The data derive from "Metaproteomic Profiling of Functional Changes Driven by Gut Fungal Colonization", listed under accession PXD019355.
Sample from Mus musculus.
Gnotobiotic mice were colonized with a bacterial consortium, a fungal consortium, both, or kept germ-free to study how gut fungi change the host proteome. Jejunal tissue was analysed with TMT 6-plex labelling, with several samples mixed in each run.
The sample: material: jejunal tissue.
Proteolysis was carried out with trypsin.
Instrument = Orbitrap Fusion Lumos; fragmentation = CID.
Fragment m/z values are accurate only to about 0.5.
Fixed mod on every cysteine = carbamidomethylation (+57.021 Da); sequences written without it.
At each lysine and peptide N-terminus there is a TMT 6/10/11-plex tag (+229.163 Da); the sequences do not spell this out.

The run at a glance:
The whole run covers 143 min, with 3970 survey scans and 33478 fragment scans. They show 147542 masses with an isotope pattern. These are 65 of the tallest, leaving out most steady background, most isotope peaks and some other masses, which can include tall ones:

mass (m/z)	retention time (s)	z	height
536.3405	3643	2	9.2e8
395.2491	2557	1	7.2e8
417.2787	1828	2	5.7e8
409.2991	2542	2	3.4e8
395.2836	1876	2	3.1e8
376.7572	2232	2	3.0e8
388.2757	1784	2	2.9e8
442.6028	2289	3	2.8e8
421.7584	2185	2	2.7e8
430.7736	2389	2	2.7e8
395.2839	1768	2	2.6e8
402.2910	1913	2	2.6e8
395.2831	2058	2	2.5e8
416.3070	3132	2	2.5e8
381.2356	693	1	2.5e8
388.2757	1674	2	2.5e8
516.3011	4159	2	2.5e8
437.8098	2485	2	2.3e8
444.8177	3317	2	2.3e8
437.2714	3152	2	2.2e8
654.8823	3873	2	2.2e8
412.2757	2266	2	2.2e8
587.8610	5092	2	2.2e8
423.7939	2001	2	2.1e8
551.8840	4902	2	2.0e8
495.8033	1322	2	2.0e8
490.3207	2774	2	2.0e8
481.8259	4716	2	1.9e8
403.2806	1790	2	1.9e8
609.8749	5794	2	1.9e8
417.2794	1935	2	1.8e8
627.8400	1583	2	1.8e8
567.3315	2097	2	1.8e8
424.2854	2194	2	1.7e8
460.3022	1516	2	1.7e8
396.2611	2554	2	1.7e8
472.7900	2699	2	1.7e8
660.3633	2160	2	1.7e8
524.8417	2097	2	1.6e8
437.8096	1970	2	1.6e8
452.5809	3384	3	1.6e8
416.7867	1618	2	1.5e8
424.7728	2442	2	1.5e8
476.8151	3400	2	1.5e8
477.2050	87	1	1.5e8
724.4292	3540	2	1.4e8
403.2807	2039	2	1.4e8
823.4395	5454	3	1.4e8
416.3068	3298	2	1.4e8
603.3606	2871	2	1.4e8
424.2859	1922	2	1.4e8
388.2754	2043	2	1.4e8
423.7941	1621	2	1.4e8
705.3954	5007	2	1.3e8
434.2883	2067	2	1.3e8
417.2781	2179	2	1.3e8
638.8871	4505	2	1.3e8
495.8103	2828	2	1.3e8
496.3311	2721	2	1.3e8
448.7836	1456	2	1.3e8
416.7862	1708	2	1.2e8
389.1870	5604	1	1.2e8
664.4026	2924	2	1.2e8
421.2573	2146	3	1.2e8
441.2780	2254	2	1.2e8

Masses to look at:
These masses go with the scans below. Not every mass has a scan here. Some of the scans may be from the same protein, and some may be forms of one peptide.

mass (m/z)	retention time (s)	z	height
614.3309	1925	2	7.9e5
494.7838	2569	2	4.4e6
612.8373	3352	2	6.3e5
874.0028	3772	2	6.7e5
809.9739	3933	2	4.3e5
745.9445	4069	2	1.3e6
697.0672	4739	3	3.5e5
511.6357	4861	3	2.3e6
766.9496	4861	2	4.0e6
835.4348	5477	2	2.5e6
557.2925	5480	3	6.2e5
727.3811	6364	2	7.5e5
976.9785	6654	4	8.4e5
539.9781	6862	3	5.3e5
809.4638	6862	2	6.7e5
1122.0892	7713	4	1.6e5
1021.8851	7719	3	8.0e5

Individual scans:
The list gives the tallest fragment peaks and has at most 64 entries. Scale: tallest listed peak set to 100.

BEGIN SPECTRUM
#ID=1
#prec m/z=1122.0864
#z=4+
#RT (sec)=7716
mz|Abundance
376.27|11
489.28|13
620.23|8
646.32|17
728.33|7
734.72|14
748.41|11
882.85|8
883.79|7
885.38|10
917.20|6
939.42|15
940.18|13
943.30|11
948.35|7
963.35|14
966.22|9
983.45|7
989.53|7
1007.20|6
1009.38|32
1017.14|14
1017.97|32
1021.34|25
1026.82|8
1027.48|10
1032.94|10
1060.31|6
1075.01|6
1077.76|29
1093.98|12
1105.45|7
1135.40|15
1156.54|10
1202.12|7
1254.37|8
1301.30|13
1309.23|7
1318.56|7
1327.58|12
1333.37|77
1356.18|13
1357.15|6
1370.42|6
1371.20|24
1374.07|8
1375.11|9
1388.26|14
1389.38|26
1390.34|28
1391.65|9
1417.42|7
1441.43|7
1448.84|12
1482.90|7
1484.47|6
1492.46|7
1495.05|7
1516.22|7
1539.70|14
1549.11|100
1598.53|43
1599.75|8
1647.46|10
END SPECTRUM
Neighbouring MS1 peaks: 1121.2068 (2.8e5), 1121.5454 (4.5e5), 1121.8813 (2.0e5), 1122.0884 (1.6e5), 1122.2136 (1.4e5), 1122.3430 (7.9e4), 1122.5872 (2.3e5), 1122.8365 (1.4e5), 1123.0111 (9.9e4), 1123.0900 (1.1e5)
Match: ELLASEDFHPVPSIIGVNNDEFGWSIPVVMGSAQMIK (prob. 90%)
Protein: Acylcarnitine hydrolase (Ces2c, Q91WG0)
Matched peaks: 376.27: y(1) | 489.28: y(2) | 620.23: y(3) | 734.72: b(11)++ | 748.41: y(4) | 882.85: b(14)++ | 917.20: y(15)++ | 939.42: b(15)++ | 963.35: y(7) | 1017.97: b(17)++ | 1327.58: b(22)++ | 1356.18: b(23)++ | 1448.84: b(24)++ | 1492.46: b(25)++ | 1539.70: b(26)-H2O++ | 1549.11: b(26)++

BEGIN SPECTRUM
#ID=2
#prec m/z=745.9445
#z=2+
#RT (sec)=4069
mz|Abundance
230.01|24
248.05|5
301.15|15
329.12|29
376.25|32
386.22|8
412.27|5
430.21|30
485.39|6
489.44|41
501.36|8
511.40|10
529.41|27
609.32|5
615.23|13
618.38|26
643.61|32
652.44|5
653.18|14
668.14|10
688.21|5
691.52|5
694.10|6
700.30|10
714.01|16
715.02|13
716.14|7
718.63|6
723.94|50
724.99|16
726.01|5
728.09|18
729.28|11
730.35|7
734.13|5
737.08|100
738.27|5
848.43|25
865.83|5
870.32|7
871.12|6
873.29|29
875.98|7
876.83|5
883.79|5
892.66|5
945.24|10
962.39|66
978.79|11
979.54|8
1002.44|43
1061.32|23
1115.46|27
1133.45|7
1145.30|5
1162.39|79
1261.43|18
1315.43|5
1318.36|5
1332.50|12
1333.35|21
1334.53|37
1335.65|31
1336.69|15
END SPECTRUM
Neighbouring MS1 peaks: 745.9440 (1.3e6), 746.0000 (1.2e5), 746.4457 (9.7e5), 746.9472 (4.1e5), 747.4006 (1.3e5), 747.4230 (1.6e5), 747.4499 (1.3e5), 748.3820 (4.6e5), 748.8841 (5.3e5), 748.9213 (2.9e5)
Match: VTVNTEELK (prob. 99%)
Protein: Keratin, type I cytoskeletal 20 (Krt20, Q9D312) (or a close relative)
Matched peaks: 301.15: a(1) | 329.12: b(1) | 376.25: y(1) | 412.27: b(2)-H2O | 430.21: b(2) | 489.44: y(2) | 501.36: a(3) | 511.40: b(3)-H2O | 529.41: b(3) | 615.23: a(4) | 618.38: y(3) | 643.61: b(4) | 737.08: p-H2O++ | 848.43: y(5) | 873.29: b(6) | 962.39: y(6) | 1002.44: b(7) | 1061.32: y(7) | 1115.46: b(8) | 1162.39: y(8)

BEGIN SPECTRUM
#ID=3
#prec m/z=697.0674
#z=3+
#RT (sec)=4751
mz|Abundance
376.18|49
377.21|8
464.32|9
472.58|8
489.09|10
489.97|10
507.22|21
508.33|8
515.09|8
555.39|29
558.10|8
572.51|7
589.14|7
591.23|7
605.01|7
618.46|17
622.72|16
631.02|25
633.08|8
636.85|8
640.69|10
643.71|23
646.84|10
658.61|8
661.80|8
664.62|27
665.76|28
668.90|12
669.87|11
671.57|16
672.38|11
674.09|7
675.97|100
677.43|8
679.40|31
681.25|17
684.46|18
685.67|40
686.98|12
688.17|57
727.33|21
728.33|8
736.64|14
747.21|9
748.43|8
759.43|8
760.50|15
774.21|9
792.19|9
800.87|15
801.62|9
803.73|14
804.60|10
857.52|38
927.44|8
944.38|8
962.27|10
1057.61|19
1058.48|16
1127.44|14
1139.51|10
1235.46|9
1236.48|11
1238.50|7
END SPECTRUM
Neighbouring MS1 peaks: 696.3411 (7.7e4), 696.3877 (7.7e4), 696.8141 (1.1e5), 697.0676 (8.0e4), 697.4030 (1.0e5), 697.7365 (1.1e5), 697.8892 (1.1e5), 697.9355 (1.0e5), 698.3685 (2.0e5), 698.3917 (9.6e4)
Against scan 2, the neutral mass is about 598.31 Da heavier. Shared peaks include scan 2's y(1), y(3) and y(6). Shifted by that mass: scan 2's b(1) to 927.44 (b(6) here), b(3) to 1127.44 (b(8) here).
Match: TLQQQVTVNTEELK (prob. 99%)
Protein: Keratin, type I cytoskeletal 20 (Krt20, Q9D312) (or a close relative)
Matched peaks: 376.18: y(1) | 377.21: y(1) 13C | 515.09: b(7)++ | 555.39: b(8)-H2O++ or b(3)-NH3 | 618.46: y(3) | 727.33: b(11)-H2O++ | 736.64: b(11)++ | 747.21: y(4) | 759.43: y(11)++ | 800.87: b(12)++ | 857.52: b(13)++ | 927.44: b(6) | 944.38: y(6)-H2O | 962.27: y(6) | 1127.44: b(8)

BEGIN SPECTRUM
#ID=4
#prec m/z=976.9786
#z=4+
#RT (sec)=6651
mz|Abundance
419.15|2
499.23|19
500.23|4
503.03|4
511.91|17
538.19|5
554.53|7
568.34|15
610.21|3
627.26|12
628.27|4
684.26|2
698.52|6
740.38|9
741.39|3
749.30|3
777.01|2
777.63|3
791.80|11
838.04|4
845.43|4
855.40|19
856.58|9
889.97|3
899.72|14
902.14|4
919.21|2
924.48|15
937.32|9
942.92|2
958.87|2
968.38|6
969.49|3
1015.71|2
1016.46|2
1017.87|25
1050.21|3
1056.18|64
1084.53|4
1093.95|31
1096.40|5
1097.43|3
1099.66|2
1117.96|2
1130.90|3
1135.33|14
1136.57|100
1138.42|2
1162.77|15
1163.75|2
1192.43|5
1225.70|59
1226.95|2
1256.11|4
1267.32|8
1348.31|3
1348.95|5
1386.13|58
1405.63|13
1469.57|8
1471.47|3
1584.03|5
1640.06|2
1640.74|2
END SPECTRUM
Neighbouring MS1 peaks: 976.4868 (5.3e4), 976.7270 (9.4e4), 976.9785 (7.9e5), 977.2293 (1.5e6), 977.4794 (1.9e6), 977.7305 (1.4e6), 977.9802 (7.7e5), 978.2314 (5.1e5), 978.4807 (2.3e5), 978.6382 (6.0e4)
Match: HGNPNSEGLPYWPVMDHDEQYLQLDIQPAVGR (prob. 99%)
Protein: Acylcarnitine hydrolase (Ces2c, Q91WG0)
Matched peaks: 499.23: y(5) | 500.23: y(5) 13C | 511.91: b(8)++ | 538.19: b(3) | 568.34: b(9)++ | 610.21: y(6)-NH3 | 627.26: y(6) | 628.27: y(6) 13C | 698.52: b(11)++ | 740.38: y(7) | 741.39: y(7) 13C | 749.30: b(5) | 791.80: b(12)++ | 855.40: y(8) | 856.58: y(8) 13C | 899.72: b(21)+++ | 924.48: y(23)+++ | 937.32: b(22)+++ or a(7) | 968.38: y(9) | 969.49: y(9) 13C | 1017.87: y(26)-H2O+++ or b(24)+++ | 1056.18: b(25)+++ or y(18)-NH3++ | 1093.95: b(26)+++ | 1096.40: y(10) | 1097.43: y(10) 13C | 1136.57: b(27)+++ | 1138.42: b(18)++ | 1162.77: y(20)++ | 1225.70: b(30)+++ | 1386.13: y(23)++ | 1405.63: b(22)++ | 1469.57: b(23)++

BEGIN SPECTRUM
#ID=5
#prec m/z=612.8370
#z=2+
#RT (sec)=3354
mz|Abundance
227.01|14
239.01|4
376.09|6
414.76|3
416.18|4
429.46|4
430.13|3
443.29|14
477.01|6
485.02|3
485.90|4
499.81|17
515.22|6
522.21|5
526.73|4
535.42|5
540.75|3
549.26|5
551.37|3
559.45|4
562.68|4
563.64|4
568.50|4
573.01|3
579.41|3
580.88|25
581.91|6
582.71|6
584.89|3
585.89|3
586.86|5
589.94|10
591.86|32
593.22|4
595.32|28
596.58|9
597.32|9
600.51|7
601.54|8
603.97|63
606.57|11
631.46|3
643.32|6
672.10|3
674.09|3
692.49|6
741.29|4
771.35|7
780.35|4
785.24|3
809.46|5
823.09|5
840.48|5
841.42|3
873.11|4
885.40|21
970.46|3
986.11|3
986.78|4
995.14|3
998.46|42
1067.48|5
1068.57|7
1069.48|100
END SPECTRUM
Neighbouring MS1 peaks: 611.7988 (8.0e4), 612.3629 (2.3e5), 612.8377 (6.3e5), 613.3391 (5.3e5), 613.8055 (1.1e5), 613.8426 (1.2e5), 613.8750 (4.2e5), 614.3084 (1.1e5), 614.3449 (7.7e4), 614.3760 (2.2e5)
Match: WVQQNIAH (prob. 99%)
Protein: Acylcarnitine hydrolase (Ces2c, Q91WG0)
Matched peaks: 227.01: y(2) | 416.18: b(1) | 515.22: b(2) | 603.97: p-H2O++ | 643.32: b(3) | 771.35: b(4) | 885.40: b(5) | 970.46: a(6) | 998.46: b(6) | 1069.48: b(7)

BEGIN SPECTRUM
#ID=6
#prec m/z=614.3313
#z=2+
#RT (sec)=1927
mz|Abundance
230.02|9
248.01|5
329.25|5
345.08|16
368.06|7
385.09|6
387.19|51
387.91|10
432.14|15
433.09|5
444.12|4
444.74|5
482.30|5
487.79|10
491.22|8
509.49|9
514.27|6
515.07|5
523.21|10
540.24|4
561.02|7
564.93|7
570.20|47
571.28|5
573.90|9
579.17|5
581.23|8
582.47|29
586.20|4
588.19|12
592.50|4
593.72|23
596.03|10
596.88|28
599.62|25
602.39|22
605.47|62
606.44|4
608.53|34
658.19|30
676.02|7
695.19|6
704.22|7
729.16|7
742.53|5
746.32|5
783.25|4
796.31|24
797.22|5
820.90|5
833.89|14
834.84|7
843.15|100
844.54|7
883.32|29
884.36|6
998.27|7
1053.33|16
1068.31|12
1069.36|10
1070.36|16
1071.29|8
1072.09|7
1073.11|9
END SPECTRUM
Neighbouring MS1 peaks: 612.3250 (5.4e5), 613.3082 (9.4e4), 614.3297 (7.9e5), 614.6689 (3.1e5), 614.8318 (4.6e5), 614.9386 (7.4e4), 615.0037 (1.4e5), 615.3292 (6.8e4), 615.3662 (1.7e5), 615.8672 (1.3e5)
Match: DSPEANPIR (prob. 98%)
Protein: Acylcarnitine hydrolase (Ces2c, Q91WG0)
Matched peaks: 345.08: b(1) | 368.06: y(3)-NH3 | 385.09: y(3) | 432.14: b(2) | 433.09: b(2) 13C | 570.20: y(5) | 571.28: y(5) 13C | 605.47: p-H2O++ | 658.19: b(4) | 729.16: b(5) | 796.31: y(7) | 797.22: y(7) 13C | 843.15: b(6) | 883.32: y(8) | 884.36: y(8) 13C | 1053.33: b(8)

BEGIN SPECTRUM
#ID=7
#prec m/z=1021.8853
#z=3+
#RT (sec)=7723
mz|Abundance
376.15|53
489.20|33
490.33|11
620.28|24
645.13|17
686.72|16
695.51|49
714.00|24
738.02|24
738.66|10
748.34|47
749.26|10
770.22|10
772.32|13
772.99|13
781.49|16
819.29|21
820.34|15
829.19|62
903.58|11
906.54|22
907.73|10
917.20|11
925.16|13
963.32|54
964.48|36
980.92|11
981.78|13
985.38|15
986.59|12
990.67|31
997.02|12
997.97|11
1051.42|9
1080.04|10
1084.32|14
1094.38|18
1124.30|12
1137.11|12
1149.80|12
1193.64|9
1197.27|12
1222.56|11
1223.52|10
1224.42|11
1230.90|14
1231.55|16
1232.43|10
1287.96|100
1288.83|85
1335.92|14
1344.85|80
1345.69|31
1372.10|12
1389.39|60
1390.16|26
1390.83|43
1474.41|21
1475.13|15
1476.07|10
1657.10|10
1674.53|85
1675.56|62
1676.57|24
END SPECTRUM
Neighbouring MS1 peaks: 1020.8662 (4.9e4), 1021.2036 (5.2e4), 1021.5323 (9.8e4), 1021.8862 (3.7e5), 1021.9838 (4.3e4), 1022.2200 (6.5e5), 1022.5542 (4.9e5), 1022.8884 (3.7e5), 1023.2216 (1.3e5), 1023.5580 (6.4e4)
Relative to scan 1, this peptide measures about 1421.68 Da lighter. Recurring here: scan 1's y(1), y(2), y(3), y(4), y(7) and y(15)++. Moved by the same mass, divided by the ion's charge: that scan's b(25)++ to 781.49 (b(12)++ here).
Match: IIGVNNDEFGWSIPVVMGSAQMIK (prob. 99%)
Protein: Acylcarnitine hydrolase (Ces2c, Q91WG0)
Matched peaks: 376.15: y(1) | 489.20: y(2) | 490.33: y(2) 13C | 620.28: y(3) | 695.51: y(11)++ | 748.34: y(4) | 749.26: y(4) 13C | 772.32: b(12)-H2O++ | 781.49: b(12)++ | 819.29: y(5) | 906.54: y(6) | 907.73: y(6) 13C | 917.20: y(15)++ | 963.32: y(7) | 964.48: y(7) 13C | 985.38: b(16)++ | 990.67: y(16)++ | 1051.42: b(17)++ | 1084.32: b(8) | 1094.38: y(8) | 1193.64: y(9) | 1222.56: b(21)++ | 1231.55: b(9) | 1232.43: b(9) 13C | 1287.96: b(22)++ | 1344.85: b(23)++ | 1389.39: y(11) | 1474.41: b(11) | 1674.53: b(13) | 1675.56: b(13) 13C

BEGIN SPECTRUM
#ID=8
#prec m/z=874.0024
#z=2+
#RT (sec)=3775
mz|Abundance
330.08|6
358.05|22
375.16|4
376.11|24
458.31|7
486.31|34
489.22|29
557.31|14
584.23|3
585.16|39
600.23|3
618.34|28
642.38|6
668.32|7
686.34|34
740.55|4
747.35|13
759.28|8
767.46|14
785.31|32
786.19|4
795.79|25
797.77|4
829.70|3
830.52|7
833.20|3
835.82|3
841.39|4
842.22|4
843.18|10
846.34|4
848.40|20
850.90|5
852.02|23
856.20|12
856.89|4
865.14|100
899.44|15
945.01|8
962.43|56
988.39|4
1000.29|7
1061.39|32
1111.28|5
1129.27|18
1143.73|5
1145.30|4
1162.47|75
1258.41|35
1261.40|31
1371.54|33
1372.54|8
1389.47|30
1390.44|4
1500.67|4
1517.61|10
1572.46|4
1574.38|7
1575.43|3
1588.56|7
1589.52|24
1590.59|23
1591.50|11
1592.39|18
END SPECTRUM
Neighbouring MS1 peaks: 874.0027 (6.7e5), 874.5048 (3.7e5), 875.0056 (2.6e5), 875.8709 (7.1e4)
Compared with scan 2, this peptide measures about 256.12 Da heavier. Shared peaks include that scan's y(1), y(2), y(3), y(5), y(6), y(7) and y(8). Moved by the same mass: scan 2's b(1) to 585.16 (b(3) here), b(2) to 686.34 (b(4) here), b(3) to 785.31 (b(5) here), b(4) to 899.44 (b(6) here), b(6) to 1129.27 (b(8) here).
Match: QQVTVNTEELK (prob. 99%)
Protein: Keratin, type I cytoskeletal 20 (Krt20, Q9D312) (or a close relative)
Matched peaks: 330.08: a(1) | 358.05: b(1) | 376.11: y(1) | 458.31: a(2) | 486.31: b(2) | 489.22: y(2) | 557.31: a(3) | 585.16: b(3) | 600.23: y(3)-H2O | 618.34: y(3) | 668.32: b(4)-H2O | 686.34: b(4) | 747.35: y(4) | 767.46: b(5)-H2O | 785.31: b(5) | 786.19: b(5) 13C | 848.40: y(5) | 865.14: p-H2O++ | 899.44: b(6) | 962.43: y(6) | 1000.29: b(7) | 1061.39: y(7) | 1111.28: b(8)-H2O | 1129.27: b(8) | 1162.47: y(8) | 1258.41: b(9) | 1261.40: y(9) | 1371.54: b(10) | 1389.47: y(10) | 1390.44: y(10) 13C

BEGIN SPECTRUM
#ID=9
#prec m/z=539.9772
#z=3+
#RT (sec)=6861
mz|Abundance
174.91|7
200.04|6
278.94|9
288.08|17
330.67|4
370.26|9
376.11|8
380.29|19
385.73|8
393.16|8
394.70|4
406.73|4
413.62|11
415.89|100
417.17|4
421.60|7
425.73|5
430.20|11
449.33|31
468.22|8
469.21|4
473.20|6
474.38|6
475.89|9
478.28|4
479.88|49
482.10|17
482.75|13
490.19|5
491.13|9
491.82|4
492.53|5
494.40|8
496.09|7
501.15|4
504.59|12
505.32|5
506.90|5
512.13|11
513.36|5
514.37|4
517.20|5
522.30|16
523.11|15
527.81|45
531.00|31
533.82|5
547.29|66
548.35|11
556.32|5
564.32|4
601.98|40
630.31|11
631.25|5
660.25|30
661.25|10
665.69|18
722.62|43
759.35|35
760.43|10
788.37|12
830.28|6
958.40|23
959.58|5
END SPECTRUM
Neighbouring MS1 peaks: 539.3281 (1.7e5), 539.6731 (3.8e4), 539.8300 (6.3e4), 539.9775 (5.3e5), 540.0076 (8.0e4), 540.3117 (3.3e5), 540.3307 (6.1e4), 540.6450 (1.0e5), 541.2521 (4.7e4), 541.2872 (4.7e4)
Match: LSSLEAQLMQIR (prob. 99%)
Protein: Keratin, type I cytoskeletal 20 (Krt20, Q9D312) (or a close relative)
Matched peaks: 174.91: y(1) | 288.08: y(2) | 330.67: y(5)++ | 380.29: b(5)++ | 394.70: y(6)++ | 406.73: b(6)-H2O++ | 415.89: b(6)++ | 430.20: b(2) or y(7)++ | 479.88: b(7)++ | 517.20: b(3) | 547.29: y(4) | 548.35: y(4) 13C | 601.98: b(9)++ | 630.31: b(4) | 631.25: b(4) 13C | 660.25: y(5) | 661.25: y(5) 13C | 665.69: b(10)++ | 722.62: b(11)++ | 759.35: b(5) | 760.43: b(5) 13C | 788.37: y(6) | 830.28: b(6) | 958.40: b(7) | 959.58: b(7) 13C

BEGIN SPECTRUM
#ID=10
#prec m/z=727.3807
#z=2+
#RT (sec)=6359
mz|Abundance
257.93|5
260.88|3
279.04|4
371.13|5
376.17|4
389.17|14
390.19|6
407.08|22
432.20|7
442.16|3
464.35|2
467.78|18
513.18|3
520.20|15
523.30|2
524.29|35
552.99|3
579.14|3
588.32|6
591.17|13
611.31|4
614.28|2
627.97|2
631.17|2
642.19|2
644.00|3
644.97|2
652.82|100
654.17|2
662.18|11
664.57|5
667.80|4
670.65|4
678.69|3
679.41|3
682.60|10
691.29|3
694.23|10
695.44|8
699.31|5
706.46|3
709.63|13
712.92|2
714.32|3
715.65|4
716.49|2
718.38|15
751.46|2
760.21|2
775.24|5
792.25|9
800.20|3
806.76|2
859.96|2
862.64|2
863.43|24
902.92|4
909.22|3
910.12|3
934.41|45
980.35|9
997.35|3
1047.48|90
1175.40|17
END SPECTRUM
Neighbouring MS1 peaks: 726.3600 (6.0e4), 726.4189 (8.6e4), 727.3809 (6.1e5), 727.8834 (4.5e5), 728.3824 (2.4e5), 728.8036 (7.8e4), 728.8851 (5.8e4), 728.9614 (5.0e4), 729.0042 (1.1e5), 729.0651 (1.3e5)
Match: YASQLAAIQEM (prob. 99%)
Protein: Keratin, type I cytoskeletal 20 (Krt20, Q9D312) (or a close relative)
Matched peaks: 279.04: y(2) | 407.08: y(3) | 520.20: y(4) | 523.30: a(3) | 591.17: y(5) | 662.18: y(6) or b(4)-NH3 | 718.38: p-H2O++ | 792.25: b(5) | 863.43: b(6) | 934.41: b(7) | 1047.48: b(8)

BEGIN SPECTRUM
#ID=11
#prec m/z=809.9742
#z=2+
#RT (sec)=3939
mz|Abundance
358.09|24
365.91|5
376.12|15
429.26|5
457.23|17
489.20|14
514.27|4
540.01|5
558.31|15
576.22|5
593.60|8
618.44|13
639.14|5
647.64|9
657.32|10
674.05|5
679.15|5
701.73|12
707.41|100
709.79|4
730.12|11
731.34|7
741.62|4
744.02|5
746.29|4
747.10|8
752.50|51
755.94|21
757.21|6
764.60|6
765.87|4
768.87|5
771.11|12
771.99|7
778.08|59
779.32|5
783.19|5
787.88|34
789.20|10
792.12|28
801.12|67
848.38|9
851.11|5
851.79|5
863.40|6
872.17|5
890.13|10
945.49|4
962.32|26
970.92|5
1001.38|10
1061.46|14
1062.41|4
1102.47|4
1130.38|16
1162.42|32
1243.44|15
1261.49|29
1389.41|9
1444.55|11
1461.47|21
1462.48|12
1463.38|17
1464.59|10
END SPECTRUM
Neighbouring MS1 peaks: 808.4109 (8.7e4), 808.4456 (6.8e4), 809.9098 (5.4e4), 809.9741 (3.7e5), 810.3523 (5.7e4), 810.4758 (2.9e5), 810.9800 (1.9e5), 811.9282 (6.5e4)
Against scan 8, this peptide measures about 128.06 Da lighter. Recurring here: that scan's y(2), y(3), y(4), y(5), y(6), y(7), y(8) and y(9). Shifted by that mass: that scan's b(3) to 457.23 (b(2) here), b(4) to 558.31 (b(3) here), b(5) to 657.32 (b(4) here), b(6) to 771.11 (b(5) here), b(7) to 872.17 (b(6) here).
Match: QVTVNTEELK (prob. 99%)
Protein: Keratin, type I cytoskeletal 20 (Krt20, Q9D312) (or a close relative)
Matched peaks: 358.09: b(1) | 376.12: y(1) | 429.26: a(2) | 457.23: b(2) | 489.20: y(2) | 540.01: b(3)-H2O | 558.31: b(3) | 618.44: y(3) | 639.14: b(4)-H2O | 657.32: b(4) | 747.10: y(4) | 771.11: b(5) | 771.99: b(5) 13C | 801.12: p-H2O++ | 848.38: y(5) | 872.17: b(6) | 945.49: y(6)-NH3 | 962.32: y(6) | 1001.38: b(7) | 1061.46: y(7) | 1062.41: y(7) 13C | 1102.47: a(8) | 1130.38: b(8) | 1162.42: y(8) | 1243.44: b(9) | 1261.49: y(9)

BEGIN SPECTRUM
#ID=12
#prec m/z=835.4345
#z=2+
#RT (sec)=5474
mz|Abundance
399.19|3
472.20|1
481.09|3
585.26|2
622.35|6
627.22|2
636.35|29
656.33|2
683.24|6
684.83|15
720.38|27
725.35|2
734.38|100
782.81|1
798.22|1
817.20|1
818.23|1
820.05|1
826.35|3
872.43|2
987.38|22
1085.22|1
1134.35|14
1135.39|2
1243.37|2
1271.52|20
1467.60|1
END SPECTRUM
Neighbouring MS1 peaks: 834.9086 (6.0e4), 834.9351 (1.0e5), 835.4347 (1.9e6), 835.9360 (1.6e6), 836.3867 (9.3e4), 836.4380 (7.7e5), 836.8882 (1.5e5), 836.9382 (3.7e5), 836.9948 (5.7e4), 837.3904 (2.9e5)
Match: ELLASEDFHPVPS (prob. 99%)
Protein: Acylcarnitine hydrolase (Ces2c, Q91WG0)
Matched peaks: 399.19: y(4) | 472.20: b(2) | 585.26: b(3) | 636.35: b(9)++ | 656.33: b(4) | 683.24: y(6) | 684.83: b(10)++ | 725.35: b(5)-H2O | 734.38: b(11)++ | 826.35: p-H2O++ | 872.43: b(6) | 987.38: b(7) | 1134.35: b(8) | 1135.39: b(8) 13C | 1271.52: b(9) | 1467.60: b(11)

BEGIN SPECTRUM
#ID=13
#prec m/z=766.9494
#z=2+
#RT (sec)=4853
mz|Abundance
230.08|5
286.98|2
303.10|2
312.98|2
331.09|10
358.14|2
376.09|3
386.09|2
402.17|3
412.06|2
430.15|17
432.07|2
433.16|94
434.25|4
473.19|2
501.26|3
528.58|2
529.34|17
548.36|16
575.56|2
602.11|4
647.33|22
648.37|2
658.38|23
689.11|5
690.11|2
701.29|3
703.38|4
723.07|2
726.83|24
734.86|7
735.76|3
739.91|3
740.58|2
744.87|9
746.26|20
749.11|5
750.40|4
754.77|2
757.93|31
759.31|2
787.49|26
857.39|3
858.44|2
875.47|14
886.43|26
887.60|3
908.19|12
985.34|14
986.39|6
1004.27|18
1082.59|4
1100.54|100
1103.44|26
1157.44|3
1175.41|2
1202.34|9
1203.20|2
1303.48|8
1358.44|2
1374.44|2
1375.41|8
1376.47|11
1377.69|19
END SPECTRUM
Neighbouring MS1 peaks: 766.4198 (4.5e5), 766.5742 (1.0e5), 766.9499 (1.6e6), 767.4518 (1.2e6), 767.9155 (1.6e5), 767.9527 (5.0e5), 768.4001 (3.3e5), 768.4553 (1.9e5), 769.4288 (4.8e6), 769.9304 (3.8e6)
Match: TVVEEVVDGK (prob. 99%)
Protein: Keratin, type I cytoskeletal 20 (Krt20, Q9D312) (or a close relative)
Matched peaks: 303.10: a(1) | 331.09: b(1) | 358.14: y(1)-H2O | 376.09: y(1) | 402.17: a(2) | 412.06: b(2)-H2O | 430.15: b(2) | 433.16: y(2) | 434.25: y(2) 13C | 501.26: a(3) | 529.34: b(3) | 548.36: y(3) | 647.33: y(4) | 648.37: y(4) 13C | 658.38: b(4) | 746.26: y(5) | 757.93: p-H2O++ | 759.31: a(5) | 787.49: b(5) | 857.39: y(6)-H2O | 875.47: y(6) | 886.43: b(6) | 887.60: b(6) 13C | 985.34: b(7) | 1004.27: y(7) | 1082.59: b(8)-H2O | 1100.54: b(8) | 1103.44: y(8) | 1157.44: b(9) | 1202.34: y(9) | 1203.20: y(9) 13C

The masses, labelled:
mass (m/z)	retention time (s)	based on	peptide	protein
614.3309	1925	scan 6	DSPEANPIR	Ces2c
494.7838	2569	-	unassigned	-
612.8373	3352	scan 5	WVQQNIAH	Ces2c
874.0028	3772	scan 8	QQVTVNTEELK	Krt20 (or a close relative)
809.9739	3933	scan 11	QVTVNTEELK	Krt20 (or a close relative)
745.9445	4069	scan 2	VTVNTEELK	Krt20 (or a close relative)
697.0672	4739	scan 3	TLQQQVTVNTEELK	Krt20 (or a close relative)
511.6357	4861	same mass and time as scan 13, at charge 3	TVVEEVVDGK	Krt20 (or a close relative)
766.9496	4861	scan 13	TVVEEVVDGK	Krt20 (or a close relative)
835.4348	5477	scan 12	ELLASEDFHPVPS	Ces2c
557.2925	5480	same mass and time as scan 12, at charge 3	ELLASEDFHPVPS	Ces2c
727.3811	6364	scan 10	YASQLAAIQEM	Krt20 (or a close relative)
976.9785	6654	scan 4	HGNPNSEGLPYWPVMDHDEQYLQLDIQPAVGR	Ces2c
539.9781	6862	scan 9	LSSLEAQLMQIR	Krt20 (or a close relative)
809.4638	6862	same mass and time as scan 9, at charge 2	LSSLEAQLMQIR	Krt20 (or a close relative)
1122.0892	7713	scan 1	ELLASEDFHPVPSIIGVNNDEFGWSIPVVMGSAQMIK	Ces2c
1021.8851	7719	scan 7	IIGVNNDEFGWSIPVVMGSAQMIK	Ces2c

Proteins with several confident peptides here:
- Scans 1, 4, 5, 6, 7 and 12: 6 peptides of Acylcarnitine hydrolase (Ces2c, Q91WG0). These scans cover residues 28-36, 209-216, 327-363 and 499-530 of its 561 residues.
- Scans 2, 3, 8, 9, 10, 11 and 13: 7 peptides of Keratin, type I cytoskeletal 20 (Krt20, Q9D312). These scans cover residues 274-287, 328-350 and 409-418 of its 431 residues.